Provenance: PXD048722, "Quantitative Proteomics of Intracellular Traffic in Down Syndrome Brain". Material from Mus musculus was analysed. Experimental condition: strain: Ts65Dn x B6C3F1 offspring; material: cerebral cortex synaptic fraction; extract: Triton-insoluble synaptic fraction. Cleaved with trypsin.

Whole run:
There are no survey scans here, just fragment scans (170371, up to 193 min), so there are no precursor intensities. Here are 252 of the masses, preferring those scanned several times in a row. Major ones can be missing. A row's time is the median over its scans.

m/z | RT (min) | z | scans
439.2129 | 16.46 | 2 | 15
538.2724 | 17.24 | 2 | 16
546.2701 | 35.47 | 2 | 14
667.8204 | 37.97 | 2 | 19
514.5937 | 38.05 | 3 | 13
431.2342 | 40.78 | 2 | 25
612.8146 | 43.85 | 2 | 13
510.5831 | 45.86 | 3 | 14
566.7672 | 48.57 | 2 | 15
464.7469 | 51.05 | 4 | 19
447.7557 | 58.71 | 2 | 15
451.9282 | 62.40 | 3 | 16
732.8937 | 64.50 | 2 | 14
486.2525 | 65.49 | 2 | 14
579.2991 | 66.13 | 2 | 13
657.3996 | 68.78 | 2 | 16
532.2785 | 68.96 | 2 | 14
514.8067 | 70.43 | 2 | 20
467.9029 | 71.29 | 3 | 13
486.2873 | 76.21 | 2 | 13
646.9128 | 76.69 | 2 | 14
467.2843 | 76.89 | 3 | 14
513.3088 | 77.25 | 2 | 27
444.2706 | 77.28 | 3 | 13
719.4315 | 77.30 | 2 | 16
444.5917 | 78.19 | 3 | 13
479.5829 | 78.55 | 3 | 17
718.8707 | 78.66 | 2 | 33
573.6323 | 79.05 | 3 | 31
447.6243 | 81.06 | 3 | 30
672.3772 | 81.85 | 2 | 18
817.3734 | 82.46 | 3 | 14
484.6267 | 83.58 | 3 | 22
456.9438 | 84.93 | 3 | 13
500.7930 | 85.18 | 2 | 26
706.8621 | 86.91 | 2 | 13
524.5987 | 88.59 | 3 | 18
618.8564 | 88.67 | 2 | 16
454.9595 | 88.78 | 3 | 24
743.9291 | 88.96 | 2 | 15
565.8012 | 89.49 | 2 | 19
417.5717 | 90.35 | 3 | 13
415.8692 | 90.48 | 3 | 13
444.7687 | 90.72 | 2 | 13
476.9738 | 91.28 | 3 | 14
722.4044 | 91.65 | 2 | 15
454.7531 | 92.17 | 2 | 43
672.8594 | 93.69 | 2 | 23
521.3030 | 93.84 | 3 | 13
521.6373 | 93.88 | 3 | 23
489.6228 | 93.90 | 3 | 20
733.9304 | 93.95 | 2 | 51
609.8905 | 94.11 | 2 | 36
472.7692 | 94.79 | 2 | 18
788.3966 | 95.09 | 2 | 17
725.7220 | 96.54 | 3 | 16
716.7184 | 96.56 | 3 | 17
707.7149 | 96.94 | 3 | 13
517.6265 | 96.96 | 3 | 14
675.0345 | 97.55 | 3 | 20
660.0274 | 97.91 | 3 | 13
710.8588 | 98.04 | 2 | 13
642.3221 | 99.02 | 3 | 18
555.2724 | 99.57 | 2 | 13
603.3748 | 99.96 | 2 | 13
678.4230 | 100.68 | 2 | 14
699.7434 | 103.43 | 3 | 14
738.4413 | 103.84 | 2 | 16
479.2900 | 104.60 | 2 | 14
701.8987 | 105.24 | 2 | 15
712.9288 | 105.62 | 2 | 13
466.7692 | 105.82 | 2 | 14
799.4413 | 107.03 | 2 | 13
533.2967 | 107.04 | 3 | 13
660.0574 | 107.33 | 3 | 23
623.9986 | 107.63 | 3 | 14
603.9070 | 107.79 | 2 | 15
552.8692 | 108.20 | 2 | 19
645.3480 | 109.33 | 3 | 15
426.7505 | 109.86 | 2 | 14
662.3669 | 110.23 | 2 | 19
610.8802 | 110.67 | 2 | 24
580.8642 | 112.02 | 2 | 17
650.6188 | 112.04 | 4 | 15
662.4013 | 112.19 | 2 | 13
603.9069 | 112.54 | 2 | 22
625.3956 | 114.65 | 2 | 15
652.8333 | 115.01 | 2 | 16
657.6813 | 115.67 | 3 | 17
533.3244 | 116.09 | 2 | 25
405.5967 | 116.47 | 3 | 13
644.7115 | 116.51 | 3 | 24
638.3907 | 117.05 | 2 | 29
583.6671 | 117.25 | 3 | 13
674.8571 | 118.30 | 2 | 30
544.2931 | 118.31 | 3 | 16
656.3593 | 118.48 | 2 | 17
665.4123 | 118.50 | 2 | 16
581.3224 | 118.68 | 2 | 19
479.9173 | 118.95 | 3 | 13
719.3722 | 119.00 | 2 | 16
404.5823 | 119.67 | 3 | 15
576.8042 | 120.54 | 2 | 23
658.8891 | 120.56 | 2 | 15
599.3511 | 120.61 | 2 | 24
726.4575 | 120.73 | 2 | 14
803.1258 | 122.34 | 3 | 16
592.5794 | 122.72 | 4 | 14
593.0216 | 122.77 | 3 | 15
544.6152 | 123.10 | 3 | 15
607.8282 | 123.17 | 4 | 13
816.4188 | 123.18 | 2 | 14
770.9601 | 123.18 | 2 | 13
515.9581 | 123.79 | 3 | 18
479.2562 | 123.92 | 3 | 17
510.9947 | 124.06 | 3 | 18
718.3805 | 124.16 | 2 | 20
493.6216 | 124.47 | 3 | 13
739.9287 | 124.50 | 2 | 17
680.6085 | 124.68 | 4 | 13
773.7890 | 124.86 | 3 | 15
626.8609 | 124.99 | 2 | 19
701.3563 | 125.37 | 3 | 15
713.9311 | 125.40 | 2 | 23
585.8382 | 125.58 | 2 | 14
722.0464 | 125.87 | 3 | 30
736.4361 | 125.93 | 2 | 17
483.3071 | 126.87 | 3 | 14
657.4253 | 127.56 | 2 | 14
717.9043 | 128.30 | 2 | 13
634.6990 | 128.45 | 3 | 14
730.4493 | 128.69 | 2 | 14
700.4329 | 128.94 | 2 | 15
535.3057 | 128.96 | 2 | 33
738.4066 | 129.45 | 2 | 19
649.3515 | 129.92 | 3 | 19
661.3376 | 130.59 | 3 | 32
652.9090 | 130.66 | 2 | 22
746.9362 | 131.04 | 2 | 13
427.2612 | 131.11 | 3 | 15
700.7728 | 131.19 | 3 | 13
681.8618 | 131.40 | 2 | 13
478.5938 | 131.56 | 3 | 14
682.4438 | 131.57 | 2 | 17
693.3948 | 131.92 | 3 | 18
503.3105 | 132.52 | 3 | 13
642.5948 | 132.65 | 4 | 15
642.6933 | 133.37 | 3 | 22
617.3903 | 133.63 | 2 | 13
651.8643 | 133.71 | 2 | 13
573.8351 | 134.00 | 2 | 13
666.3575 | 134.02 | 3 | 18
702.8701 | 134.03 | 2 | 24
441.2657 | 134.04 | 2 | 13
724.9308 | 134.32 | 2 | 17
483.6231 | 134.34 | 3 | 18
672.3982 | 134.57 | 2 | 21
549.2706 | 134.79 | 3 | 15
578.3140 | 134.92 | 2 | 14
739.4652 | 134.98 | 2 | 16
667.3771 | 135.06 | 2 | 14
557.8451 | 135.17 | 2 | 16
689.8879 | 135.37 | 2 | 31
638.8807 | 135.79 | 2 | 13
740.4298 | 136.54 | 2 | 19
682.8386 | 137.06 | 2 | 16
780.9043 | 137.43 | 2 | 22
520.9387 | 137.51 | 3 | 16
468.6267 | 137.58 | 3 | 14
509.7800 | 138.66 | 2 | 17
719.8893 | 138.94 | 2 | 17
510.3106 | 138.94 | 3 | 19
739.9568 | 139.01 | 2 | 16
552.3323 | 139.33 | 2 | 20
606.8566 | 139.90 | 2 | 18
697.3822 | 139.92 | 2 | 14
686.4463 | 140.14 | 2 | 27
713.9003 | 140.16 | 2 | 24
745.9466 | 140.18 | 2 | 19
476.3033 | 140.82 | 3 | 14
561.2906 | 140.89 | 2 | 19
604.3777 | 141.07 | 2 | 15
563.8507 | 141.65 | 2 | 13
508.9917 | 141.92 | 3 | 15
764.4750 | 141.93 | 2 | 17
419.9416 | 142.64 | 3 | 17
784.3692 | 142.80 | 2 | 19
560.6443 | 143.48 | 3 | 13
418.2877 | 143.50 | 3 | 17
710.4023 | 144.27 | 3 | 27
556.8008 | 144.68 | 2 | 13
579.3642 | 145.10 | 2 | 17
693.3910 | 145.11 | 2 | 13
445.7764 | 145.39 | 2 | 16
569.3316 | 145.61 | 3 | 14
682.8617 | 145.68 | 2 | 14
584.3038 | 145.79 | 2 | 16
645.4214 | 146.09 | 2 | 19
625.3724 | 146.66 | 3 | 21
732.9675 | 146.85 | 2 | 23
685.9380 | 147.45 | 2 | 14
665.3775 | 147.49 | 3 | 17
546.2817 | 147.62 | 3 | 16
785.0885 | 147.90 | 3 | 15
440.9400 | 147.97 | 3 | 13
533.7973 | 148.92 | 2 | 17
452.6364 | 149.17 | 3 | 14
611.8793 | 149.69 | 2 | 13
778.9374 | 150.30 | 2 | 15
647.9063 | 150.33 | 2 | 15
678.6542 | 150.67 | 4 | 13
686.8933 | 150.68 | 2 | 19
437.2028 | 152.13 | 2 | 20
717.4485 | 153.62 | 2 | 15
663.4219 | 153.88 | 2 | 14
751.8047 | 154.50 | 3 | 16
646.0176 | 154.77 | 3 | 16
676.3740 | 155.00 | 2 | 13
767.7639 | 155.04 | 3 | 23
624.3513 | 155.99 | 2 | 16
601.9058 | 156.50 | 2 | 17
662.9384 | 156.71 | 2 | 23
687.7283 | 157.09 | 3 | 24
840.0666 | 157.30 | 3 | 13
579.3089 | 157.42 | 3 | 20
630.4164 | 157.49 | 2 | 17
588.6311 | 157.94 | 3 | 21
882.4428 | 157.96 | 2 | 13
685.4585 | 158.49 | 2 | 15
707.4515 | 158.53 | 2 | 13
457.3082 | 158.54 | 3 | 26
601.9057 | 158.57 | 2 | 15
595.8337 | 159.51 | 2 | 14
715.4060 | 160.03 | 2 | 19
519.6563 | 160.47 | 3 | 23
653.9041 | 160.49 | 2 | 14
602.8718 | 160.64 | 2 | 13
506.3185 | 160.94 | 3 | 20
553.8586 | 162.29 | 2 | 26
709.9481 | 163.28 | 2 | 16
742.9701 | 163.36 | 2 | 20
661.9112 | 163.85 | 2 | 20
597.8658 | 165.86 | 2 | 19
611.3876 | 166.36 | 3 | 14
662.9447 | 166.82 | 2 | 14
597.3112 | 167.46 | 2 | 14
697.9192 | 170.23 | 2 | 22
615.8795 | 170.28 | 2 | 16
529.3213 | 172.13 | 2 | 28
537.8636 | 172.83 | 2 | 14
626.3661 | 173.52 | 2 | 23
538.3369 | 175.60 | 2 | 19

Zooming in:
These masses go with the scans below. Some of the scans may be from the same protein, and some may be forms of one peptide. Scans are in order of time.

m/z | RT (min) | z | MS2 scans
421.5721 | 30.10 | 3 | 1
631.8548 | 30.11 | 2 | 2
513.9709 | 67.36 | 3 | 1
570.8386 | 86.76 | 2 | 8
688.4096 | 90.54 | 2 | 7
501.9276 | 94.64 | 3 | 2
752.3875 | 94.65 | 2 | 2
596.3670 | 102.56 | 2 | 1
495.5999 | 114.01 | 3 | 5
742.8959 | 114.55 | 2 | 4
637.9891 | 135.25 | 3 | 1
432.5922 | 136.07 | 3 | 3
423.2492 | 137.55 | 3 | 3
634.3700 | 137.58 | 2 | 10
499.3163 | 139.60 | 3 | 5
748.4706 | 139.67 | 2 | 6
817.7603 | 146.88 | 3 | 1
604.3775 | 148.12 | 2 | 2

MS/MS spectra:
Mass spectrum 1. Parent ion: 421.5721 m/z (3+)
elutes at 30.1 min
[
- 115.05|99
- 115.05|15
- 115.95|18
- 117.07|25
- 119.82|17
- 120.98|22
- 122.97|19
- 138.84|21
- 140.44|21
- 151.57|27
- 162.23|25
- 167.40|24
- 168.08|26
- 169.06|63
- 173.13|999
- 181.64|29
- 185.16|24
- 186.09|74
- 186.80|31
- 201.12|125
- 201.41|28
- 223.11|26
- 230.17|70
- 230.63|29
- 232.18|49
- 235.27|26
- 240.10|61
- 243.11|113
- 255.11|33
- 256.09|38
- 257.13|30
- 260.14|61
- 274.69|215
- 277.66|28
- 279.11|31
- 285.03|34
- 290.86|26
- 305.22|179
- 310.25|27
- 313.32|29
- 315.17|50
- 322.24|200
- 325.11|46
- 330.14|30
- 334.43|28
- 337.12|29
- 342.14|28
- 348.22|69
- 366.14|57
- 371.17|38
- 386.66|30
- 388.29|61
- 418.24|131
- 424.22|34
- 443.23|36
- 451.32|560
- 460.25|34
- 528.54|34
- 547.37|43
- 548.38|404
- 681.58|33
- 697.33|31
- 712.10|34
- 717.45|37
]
Best hit: SLGGQQGSPK(+304.21)
Assignment confidence: confident, 98%
Matched peaks: a2 (173.13), y1 (451.32), y2 (548.38), y2^2 (274.69), whole tag (305.22), b2 (201.12), int(GGQ) (243.11), int(GG) (115.05), int(GQ) (186.09), b4 (315.17), int(GGQQ) (371.17), b5 (443.23), b8-H2O (697.33), int(QQ) (257.13)

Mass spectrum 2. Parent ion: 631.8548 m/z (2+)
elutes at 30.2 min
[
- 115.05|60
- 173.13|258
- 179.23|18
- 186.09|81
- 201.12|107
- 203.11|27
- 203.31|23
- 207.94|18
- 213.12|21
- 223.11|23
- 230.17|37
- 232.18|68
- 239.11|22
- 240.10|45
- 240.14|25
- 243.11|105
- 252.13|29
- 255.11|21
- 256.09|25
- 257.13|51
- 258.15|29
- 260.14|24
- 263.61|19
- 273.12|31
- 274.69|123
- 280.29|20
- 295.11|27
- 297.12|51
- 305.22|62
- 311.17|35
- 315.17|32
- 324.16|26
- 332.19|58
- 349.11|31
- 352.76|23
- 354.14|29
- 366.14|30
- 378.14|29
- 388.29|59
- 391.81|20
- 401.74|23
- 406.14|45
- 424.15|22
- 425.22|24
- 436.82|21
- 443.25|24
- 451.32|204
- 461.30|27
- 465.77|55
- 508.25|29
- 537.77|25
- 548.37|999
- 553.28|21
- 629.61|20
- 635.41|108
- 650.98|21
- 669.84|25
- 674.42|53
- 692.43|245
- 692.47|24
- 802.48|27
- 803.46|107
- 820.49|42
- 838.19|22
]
The same neutral mass as scan 1, in a different charge state and at about the same time. Recurring here: scan 1's b2, b4, y1 and y2.
Best hit: SLGGQQGSPK(+304.21)
Assignment confidence: confident, 99%
Matched peaks: y2 (548.37), a2 (173.13), y4 (692.43), y1 (451.32), y3 (635.41), b2 (201.12), y5-NH3 (803.46), int(GGQ) (243.11), int(GQ) (186.09), whole tag (305.22), int(GG) (115.05), y6-H2O^2 (465.77), y4-H2O (674.42), int(QQ) (257.13), y5 (820.49), b4 (315.17), int(QGS) (273.12), b3 (258.15), y5-H2O (802.48), b3-H2O (240.14), b5-H2O (425.22), y5-H2O^2 (401.74), b6-H2O (553.28), int(QGS-H2O) (255.11)

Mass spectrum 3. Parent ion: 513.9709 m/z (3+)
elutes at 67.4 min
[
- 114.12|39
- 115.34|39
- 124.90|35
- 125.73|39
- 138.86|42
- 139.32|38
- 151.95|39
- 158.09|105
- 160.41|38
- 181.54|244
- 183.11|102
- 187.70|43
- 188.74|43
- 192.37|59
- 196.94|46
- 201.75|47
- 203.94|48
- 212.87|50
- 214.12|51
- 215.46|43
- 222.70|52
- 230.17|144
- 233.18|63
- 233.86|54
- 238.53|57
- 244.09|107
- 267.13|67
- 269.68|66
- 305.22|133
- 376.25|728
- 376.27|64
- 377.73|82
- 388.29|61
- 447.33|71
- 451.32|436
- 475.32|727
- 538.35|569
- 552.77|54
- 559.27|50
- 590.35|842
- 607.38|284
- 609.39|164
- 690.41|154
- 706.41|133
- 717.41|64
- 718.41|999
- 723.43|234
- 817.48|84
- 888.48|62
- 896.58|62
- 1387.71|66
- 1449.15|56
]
Best hit: (+304.21)-AVDQVNASK(+304.21)
Assignment confidence: confident, 99%
Matched peaks: b4 (718.41), b3 (590.35), b1 (376.25), b2 (475.32), y2 (538.35), y1 (451.32), y4 (723.43), y3 (609.39), a4 (690.41), whole tag (305.22), y4-NH3 (706.41), int(DQ) (244.09), b5 (817.48), a2 (447.33), y2^2 (269.68), int(VN) (214.12)

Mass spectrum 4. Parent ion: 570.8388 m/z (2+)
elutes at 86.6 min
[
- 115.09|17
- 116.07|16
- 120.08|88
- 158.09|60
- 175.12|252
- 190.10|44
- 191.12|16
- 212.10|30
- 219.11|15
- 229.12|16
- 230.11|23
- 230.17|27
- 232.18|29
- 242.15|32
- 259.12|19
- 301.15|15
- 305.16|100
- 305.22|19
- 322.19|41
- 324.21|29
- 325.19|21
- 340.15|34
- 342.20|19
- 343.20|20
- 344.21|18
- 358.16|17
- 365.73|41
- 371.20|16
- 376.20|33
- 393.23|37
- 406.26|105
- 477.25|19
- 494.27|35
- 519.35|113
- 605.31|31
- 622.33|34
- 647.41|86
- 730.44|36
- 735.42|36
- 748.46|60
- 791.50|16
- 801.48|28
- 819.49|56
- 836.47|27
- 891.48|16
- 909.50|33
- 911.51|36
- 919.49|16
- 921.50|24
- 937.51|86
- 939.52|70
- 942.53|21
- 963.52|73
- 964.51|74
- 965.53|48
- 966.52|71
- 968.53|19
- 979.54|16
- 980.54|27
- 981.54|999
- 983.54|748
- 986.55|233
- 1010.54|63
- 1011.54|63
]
Best hit: (+304.21)-TIQTAFR
Assignment confidence: confident, 99%
Matched peaks: y1 (175.12), b2 (519.35), b1 (406.26), y2-NH3 (305.16), imm F (120.08), b3 (647.41), b4 (748.46), y1-NH3 (158.09), b5 (819.49), y2 (322.19), y3 (393.23), b4-H2O (730.44), y6 (735.42), y4 (494.27), y5 (622.33), y3-NH3 (376.20), y5-NH3 (605.31), b5-H2O (801.48), int(IQT-H2O) (325.19), int(IQT) (343.20), y4-NH3 (477.25), whole tag (305.22), a5 (791.50), int(QTA) (301.15)

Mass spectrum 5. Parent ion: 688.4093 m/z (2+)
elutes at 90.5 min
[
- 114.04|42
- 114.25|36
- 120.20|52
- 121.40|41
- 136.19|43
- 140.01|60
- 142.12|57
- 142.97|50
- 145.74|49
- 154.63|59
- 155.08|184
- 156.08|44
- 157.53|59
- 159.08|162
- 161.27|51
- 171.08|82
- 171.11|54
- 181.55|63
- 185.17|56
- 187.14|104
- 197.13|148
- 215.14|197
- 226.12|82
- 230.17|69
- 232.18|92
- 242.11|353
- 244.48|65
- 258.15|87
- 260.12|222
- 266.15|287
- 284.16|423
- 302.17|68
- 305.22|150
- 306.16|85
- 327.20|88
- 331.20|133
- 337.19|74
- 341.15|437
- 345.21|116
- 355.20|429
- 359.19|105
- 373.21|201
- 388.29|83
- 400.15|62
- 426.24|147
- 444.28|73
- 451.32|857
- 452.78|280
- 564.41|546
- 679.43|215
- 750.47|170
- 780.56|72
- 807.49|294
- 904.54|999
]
Best hit: LTSAVPGADIK(+304.21)
Assignment confidence: confident, 99%
Matched peaks: y6 (904.54), y1 (451.32), y2 (564.41), int(PGAD) (341.15), b4-H2O (355.20), b3-H2O (284.16), int(TSA-H2O) (242.11), y5 (807.49), y6^2 (452.78), int(TSA) (260.12), y3 (679.43), b4 (373.21), b2 (215.14), int(PG) (155.08), y4 (750.47), int(SA) (159.08), whole tag (305.22), b2-H2O (197.13), a4 (345.21), int(TSAV) (359.19), a2 (187.14), int(SAV) (258.15), int(PGA) (226.12), b3 (302.17), int(AV) (171.11)

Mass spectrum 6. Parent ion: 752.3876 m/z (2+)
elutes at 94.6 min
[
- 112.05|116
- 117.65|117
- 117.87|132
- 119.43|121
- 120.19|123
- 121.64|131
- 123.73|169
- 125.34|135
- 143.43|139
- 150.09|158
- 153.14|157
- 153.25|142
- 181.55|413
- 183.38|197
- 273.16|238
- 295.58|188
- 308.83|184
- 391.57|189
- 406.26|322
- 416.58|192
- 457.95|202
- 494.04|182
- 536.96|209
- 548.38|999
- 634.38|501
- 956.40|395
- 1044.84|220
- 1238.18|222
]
Best hit: (+304.21)-M(+15.99)EDEMPK(+304.21)
Assignment confidence: tentative, 45%
Also possible: (+304.21)-MEDEM(+15.99)PK(+304.21) (doubtful, 15%); other (tentative, 40%)
Matched peaks under the best match: y2 (548.38), b5 (956.40)

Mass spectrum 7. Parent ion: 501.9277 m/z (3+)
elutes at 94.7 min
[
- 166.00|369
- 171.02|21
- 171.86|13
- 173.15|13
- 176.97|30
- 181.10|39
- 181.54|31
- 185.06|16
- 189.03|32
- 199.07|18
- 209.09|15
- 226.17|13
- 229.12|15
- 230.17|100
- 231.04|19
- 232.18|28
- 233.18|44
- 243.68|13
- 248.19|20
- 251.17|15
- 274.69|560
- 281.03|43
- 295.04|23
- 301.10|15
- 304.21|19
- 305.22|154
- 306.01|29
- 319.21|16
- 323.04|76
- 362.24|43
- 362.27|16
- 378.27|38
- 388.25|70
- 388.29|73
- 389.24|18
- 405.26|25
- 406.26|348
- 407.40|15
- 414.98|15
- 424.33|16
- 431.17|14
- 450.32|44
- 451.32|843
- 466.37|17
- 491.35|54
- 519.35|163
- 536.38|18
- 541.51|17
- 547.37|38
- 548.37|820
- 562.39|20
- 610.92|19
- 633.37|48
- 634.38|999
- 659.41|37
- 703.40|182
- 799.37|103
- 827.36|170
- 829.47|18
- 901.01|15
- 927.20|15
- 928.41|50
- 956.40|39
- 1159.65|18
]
Best hit: (+304.21)-M(+15.99)EDEMPK(+304.21)
Assignment confidence: doubtful, 30%
Also possible: (+304.21)-M(+15.99)EDMEPK(+304.21) (doubtful, 15%); (+304.21)-MEDEM(+15.99)PK(+304.21) (doubtful, 15%); other (tentative, 40%)
Matched peaks under the best match: y1 (451.32), y2 (548.37), y2^2 (274.69), whole tag (305.22), a5 (928.41), b5 (956.40), y1^2 (226.17)

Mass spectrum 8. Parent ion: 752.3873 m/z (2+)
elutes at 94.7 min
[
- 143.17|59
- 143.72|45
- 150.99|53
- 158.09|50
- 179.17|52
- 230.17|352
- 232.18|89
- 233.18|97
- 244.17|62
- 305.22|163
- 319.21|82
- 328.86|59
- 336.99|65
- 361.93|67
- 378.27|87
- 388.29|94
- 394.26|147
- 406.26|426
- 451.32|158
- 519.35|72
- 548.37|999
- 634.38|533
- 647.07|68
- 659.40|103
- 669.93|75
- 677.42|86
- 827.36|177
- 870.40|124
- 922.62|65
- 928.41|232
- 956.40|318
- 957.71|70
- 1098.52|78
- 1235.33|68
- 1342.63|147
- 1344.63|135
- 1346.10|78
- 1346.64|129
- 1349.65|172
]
Best hit: (+304.21)-M(+15.99)EDMEPK(+304.21)
Assignment confidence: tentative, 40%
Also possible: (+304.21)-M(+15.99)EDEMPK(+304.21) (doubtful, 25%); (+304.21)-MEDEM(+15.99)PK(+304.21) (doubtful, 10%); other (doubtful, 25%)
Matched peaks under the best match: y2 (548.37), b5 (956.40), a5 (928.41), b4 (827.36), whole tag (305.22), y1 (451.32), y3-H2O (659.40), y3 (677.42)

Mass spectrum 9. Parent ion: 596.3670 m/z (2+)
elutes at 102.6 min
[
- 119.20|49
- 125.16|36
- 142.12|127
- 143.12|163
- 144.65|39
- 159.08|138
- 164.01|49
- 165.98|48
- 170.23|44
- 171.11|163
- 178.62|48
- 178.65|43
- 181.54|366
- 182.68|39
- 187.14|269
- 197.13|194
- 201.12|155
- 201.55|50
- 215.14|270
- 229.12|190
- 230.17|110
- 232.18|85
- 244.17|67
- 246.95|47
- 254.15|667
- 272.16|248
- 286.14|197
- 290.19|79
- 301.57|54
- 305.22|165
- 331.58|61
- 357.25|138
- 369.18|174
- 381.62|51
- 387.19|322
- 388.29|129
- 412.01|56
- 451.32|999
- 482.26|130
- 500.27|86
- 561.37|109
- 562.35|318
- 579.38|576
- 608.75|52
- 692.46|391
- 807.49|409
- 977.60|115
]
Best hit: ITGLDLQK(+304.21)
Assignment confidence: confident, 99%
Matched peaks: y1 (451.32), b3-H2O (254.15), y2 (579.38), y4 (807.49), y3 (692.46), int(TGLD) (387.19), y2-NH3 (562.35), b2 (215.14), a2 (187.14), b3 (272.16), int(GLD) (286.14), b2-H2O (197.13), int(LD) (229.12), whole tag (305.22), int(GL) (171.11), int(GL-CO) (143.12), int(LD-CO) (201.12), int(TG) (159.08), b5-H2O (482.26), y6 (977.60), y2-H2O (561.37), b5 (500.27), a3 (244.17)

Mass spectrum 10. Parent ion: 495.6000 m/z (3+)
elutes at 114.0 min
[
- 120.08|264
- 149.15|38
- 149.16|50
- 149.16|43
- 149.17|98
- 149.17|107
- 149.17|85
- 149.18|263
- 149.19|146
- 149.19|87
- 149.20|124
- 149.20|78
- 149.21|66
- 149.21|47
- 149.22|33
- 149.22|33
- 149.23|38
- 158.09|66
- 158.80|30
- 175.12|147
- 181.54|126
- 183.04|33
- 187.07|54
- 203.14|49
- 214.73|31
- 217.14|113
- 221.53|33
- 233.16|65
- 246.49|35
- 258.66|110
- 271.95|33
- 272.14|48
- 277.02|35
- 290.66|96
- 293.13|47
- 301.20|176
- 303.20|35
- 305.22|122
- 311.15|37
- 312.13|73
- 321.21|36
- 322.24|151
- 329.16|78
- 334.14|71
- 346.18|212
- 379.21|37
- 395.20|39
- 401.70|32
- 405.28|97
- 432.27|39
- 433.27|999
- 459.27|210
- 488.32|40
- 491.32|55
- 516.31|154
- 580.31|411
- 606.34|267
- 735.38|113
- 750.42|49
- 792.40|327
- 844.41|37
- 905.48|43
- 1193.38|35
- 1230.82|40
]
Best hit: (+304.21)-QM(+15.99)IGEFLGNR
Assignment confidence: confident, 99%
Matched peaks: b1 (433.27), b2 (580.31), y7 (792.40), y5 (606.34), imm F (120.08), y3 (346.18), y4 (459.27), b2-CH4SO (516.31), y1 (175.12), whole tag (305.22), y6 (735.38), a1 (405.28), y3-NH3 (329.16), int(GEF) (334.14), y1-NH3 (158.09), int(GE) (187.07), b4 (750.42), y2-NH3 (272.14), y8 (905.48)

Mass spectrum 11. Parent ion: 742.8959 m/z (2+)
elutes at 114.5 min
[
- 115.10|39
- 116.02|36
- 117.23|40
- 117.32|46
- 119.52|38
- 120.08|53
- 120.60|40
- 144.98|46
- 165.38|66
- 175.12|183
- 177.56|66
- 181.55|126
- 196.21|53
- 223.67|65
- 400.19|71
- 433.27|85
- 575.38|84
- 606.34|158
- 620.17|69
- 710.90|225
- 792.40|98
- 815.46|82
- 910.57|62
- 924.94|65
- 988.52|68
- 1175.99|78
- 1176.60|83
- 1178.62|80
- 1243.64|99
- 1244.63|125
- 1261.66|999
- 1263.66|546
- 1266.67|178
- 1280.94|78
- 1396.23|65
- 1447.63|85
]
The same neutral mass as scan 10, in a different charge state and at about the same time. The peaks in common include that scan's b1, y1, y5 and y7.
Best hit: (+304.21)-QM(+15.99)IGEFLGNR
Assignment confidence: fairly confident, 90%
Matched peaks: p-CH4SO^2 (710.90), y1 (175.12), y5 (606.34), y7 (792.40), b1 (433.27), b5-CH4SO (815.46), b8-H2O (1178.62), y9-CH4SO (988.52), imm F (120.08)

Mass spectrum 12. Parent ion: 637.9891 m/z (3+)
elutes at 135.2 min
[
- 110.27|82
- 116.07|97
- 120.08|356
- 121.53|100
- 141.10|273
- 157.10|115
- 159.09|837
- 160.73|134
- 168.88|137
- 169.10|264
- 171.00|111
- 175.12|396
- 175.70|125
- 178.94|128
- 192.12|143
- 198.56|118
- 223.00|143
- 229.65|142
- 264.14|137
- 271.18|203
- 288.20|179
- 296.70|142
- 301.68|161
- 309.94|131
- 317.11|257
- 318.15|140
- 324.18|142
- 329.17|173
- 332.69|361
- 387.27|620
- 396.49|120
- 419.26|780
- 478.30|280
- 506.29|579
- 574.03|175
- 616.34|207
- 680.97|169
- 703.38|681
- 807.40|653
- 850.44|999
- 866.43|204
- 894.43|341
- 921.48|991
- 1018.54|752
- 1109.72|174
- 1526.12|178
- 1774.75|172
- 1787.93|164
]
Best hit: (+304.21)-NSWDSPAFSNDVIR
Assignment confidence: confident, 99%
Matched peaks: y7 (850.44), y8 (921.48), imm W (159.09), b1 (419.26), y9 (1018.54), y6 (703.38), b4 (807.40), y3 (387.27), b2 (506.29), y1 (175.12), imm F (120.08), b5 (894.43), a2 (478.30), int(PA-CO) (141.10), int(PA) (169.10), int(SND) (317.11), y5 (616.34), a5 (866.43), y2-NH3 (271.18), y2 (288.20)

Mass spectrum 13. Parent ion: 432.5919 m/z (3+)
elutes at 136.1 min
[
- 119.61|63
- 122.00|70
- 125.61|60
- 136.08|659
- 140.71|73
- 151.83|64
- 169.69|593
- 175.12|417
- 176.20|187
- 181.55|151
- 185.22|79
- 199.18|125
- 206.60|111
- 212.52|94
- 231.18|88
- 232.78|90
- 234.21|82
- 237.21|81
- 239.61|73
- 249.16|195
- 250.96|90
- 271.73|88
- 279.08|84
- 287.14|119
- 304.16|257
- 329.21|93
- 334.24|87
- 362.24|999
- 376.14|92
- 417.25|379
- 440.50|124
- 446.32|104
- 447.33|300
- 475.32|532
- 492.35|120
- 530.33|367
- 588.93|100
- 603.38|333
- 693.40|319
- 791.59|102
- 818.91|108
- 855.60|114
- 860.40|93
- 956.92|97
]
Best hit: (+304.21)-GIQYLIER
Assignment confidence: confident, 99%
Matched peaks: b1 (362.24), imm Y (136.08), b2 (475.32), y1 (175.12), y3 (417.25), y4 (530.33), b3 (603.38), y5 (693.40), a2 (447.33), y2 (304.16), y2-NH3 (287.14), a1 (334.24)

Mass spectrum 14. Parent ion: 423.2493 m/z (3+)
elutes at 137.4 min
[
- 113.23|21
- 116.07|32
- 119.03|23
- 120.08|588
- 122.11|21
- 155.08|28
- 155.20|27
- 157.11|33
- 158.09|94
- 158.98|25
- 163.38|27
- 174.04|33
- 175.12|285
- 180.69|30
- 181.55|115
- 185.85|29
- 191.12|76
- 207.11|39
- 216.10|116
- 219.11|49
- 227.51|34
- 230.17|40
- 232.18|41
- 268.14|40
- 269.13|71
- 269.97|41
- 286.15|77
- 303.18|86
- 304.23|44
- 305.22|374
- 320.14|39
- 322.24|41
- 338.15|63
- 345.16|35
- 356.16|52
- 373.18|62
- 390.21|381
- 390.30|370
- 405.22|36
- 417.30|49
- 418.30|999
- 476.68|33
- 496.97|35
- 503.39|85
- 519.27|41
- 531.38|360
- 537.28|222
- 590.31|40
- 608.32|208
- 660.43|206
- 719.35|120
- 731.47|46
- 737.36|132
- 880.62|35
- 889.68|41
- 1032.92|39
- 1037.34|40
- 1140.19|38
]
Best hit: (+304.21)-LIEAFSQR
Assignment confidence: confident, 99%
Matched peaks: b1 (418.30), imm F (120.08), y3 (390.21), whole tag (305.22), a1 (390.30), b2 (531.38), y1 (175.12), y4 (537.28), y5 (608.32), b3 (660.43), y6 (737.36), y6-H2O (719.35), int(SQ) (216.10), y1-NH3 (158.09), y2 (303.18), a2 (503.39), y2-NH3 (286.15), int(AF-CO) (191.12), y3-NH3 (373.18), int(AF) (219.11), b4 (731.47), y4-H2O (519.27), y5-H2O (590.31), y1-H2O (157.11)

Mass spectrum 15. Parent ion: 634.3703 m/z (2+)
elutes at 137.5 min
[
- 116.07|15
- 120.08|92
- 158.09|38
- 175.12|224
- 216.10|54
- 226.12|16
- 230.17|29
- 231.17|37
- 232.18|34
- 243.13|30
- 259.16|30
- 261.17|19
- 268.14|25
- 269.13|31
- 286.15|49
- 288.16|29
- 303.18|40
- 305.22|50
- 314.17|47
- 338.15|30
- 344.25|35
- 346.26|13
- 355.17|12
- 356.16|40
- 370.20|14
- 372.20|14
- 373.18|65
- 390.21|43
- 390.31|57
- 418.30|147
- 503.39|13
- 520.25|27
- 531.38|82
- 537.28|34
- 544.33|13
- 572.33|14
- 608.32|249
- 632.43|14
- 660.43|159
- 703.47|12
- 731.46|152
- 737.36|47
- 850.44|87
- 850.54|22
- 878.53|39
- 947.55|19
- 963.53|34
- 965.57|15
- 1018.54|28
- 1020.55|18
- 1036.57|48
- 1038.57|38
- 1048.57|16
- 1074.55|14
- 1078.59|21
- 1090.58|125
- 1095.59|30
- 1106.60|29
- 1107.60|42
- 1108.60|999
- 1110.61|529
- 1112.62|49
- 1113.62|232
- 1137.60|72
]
Same neutral mass as scan 14, in a different charge state and at about the same time. The peaks in common include scan 14's b3, b4, y1, y2, y3, y4, y5 and y6.
Best hit: (+304.21)-LIEAFSQR
Assignment confidence: confident, 99%
Matched peaks: y5 (608.32), y1 (175.12), b3 (660.43), b4 (731.46), b1 (418.30), imm F (120.08), y7 (850.44), b2 (531.38), y3-NH3 (373.18), a1 (390.31), whole tag (305.22), y2-NH3 (286.15), y6 (737.36), int(IEA) (314.17), y3 (390.21), y2 (303.18), b5 (878.53), y1-NH3 (158.09), y4 (537.28), y4-NH3 (520.25), a5 (850.54), b6-H2O (947.55), b6 (965.57), a3 (632.43), y3-H2O (372.20), a2 (503.39), a4 (703.47)

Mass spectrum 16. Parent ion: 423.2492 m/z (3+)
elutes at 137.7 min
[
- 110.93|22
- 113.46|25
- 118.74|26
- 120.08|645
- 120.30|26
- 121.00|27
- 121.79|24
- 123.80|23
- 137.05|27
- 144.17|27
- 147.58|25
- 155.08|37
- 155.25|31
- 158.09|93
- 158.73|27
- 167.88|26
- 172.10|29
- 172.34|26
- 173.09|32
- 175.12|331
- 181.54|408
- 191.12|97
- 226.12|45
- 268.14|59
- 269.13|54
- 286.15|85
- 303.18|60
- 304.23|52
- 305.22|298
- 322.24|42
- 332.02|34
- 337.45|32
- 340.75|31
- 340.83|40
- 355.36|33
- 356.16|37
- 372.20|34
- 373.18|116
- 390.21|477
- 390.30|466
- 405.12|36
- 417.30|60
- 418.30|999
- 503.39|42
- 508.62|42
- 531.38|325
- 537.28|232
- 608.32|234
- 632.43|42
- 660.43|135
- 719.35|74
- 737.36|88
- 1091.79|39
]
Same neutral mass as scan 15, at another charge and at about the same time. Recurring here: that scan's b2, b3, y1, y2, y3, y4, y5 and y6.
Best hit: (+304.21)-LIEAFSQR
Assignment confidence: confident, 99%
Matched peaks: b1 (418.30), imm F (120.08), y3 (390.21), a1 (390.30), y1 (175.12), b2 (531.38), whole tag (305.22), y5 (608.32), y4 (537.28), b3 (660.43), y3-NH3 (373.18), y1-NH3 (158.09), y6 (737.36), y2-NH3 (286.15), y6-H2O (719.35), y2 (303.18), a2 (503.39), a3 (632.43), y3-H2O (372.20)

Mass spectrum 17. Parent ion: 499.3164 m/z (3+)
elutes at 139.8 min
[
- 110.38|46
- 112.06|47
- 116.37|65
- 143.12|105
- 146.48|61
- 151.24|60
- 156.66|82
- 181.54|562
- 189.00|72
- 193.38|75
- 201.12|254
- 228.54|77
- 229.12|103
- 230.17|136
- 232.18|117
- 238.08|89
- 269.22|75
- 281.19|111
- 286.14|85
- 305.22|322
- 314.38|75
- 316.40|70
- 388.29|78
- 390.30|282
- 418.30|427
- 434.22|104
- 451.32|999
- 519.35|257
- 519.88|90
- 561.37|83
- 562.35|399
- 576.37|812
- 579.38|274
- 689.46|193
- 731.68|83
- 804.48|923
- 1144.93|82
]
Relative to scan 9, the neutral mass is about 304.21 Da heavier. Recurring here: scan 9's y1 and y2. Shifted by that mass: scan 9's b2 to 519.35, b3 to 576.37, b5 to 804.48.
Best hit: (+304.21)-ITGLDLQK(+304.21)
Assignment confidence: confident, 99%
Matched peaks: y1 (451.32), b5 (804.48), b3 (576.37), b1 (418.30), y2-NH3 (562.35), whole tag (305.22), a1 (390.30), y2 (579.38), b2 (519.35), int(LD-CO) (201.12), b4 (689.46), int(LD) (229.12), int(GLD) (286.14), y2-H2O (561.37)

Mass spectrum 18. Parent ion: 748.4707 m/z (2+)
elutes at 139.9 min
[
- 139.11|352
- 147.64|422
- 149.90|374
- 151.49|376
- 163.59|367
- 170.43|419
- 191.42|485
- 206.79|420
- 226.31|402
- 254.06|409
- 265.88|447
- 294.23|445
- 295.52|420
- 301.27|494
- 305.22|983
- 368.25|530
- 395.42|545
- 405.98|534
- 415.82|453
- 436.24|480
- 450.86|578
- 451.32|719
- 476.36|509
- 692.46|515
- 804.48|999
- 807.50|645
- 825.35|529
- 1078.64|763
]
Relative to scan 9, the neutral mass is about 304.21 Da heavier. Shared peaks include that scan's y1, y3 and y4. Shifted by that mass: scan 9's b5 to 804.48.
Best hit: (+304.21)-ITGLDLQK(+304.21)
Assignment confidence: fairly confident, 95%
Matched peaks: b5 (804.48), whole tag (305.22), y7 (1078.64), y1 (451.32), y4 (807.50), y3 (692.46)

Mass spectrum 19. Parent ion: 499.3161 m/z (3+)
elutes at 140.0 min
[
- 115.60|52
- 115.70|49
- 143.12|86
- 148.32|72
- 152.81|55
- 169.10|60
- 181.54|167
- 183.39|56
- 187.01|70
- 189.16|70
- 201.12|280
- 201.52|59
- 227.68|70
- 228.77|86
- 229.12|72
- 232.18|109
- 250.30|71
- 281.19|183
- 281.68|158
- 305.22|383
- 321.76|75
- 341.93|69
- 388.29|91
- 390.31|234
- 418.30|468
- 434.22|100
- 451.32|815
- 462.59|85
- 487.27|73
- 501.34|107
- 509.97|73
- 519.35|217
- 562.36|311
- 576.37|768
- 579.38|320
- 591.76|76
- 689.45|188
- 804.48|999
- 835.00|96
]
The same precursor as scan 17 and at about the same time. The peaks in common include that scan's b1, b2, b3, b4, b5, y1 and y2.
Best hit: (+304.21)-ITGLDLQK(+304.21)
Assignment confidence: confident, 99%
Matched peaks: b5 (804.48), y1 (451.32), b3 (576.37), b1 (418.30), whole tag (305.22), y2 (579.38), y2-NH3 (562.36), int(LD-CO) (201.12), a1 (390.31), b2 (519.35), b4 (689.45), y2-NH3^2 (281.68), b2-H2O (501.34), int(LD) (229.12)

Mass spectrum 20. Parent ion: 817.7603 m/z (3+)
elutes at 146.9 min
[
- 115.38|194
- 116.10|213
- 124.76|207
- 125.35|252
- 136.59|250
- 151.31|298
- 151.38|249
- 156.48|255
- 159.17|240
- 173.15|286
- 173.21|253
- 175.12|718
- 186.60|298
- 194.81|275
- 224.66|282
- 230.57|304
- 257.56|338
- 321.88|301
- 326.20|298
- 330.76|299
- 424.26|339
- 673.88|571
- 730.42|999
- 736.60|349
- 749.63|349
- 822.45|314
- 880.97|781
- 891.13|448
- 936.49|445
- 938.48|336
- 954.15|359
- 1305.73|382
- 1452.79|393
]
Best hit: (+304.21)-GVDDGEDIPRETLIGIYER
Assignment confidence: fairly confident, 90%
Matched peaks: y12^2 (730.42), y15^2 (880.97), y1 (175.12), y11^2 (673.88), b15^2 (936.49), y16^2 (938.48)

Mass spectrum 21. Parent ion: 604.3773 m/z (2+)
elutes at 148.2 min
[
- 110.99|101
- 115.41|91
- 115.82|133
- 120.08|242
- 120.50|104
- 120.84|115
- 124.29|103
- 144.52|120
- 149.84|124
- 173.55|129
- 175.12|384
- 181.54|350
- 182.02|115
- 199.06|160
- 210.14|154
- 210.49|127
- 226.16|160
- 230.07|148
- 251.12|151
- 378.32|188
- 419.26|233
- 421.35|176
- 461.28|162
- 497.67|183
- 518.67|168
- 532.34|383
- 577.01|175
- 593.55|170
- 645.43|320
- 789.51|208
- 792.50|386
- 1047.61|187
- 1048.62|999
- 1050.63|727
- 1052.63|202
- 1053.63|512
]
Best hit: (+304.21)-NLLFLQR
Assignment confidence: tentative, 50%
Also possible: (+304.21)-NILFLQR (doubtful, 5%); other (tentative, 45%)
Matched peaks under the best match: b4 (792.50), y1 (175.12), b2 (532.34), b3 (645.43), imm F (120.08), b1 (419.26), y6 (789.51)

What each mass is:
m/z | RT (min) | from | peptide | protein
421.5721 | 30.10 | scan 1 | SLGGQQGSPK(+304.21) | Iqsec1
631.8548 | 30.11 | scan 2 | SLGGQQGSPK(+304.21) | Iqsec1
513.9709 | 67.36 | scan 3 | (+304.21)-AVDQVNASK(+304.21) | Ccdc92
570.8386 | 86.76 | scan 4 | (+304.21)-TIQTAFR | Iqsec1 (or a close relative)
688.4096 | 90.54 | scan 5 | LTSAVPGADIK(+304.21) | Iqsec1
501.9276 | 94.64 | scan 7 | (+304.21)-M(+15.99)EDEMPK(+304.21) (only a guess) | Tia1, if the peptide is right
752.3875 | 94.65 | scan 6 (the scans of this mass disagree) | (+304.21)-M(+15.99)EDEMPK(+304.21) (only a guess) | Tia1, if the peptide is right
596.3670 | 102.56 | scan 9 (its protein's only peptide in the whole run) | ITGLDLQK(+304.21) | Mrps22 (rests on one peptide)
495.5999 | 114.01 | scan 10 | (+304.21)-QM(+15.99)IGEFLGNR | Iqsec1 (or a close relative)
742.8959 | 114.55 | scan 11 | (+304.21)-QM(+15.99)IGEFLGNR | Iqsec1 (or a close relative)
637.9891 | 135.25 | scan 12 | (+304.21)-NSWDSPAFSNDVIR | Iqsec1
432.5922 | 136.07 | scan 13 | (+304.21)-GIQYLIER | Iqsec1 (or a close relative)
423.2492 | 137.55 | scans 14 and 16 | (+304.21)-LIEAFSQR | Iqsec1 (or a close relative)
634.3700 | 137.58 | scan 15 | (+304.21)-LIEAFSQR | Iqsec1 (or a close relative)
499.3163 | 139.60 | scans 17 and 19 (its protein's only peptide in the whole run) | (+304.21)-ITGLDLQK(+304.21) | Mrps22 (rests on one peptide)
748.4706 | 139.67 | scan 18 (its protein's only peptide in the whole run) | (+304.21)-ITGLDLQK(+304.21) | Mrps22 (rests on one peptide)
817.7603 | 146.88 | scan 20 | (+304.21)-GVDDGEDIPRETLIGIYER | Iqsec1
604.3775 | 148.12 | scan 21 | (+304.21)-NLLFLQR (uncertain) | Ccdc92, if the peptide is right

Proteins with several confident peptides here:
- Scans 1, 2, 4, 5, 10, 11, 12, 13, 14, 15, 16 and 20: 8 peptides of IQ motif and SEC7 domain-containing protein 1 (Iqsec1, Q8R0S2). These scans cover residues 139-145, 408-417, 509-522, 540-547, 570-579, 625-632, 686-704 and 825-835 of its 961 residues. 4 of the peptides could also come from a close relative.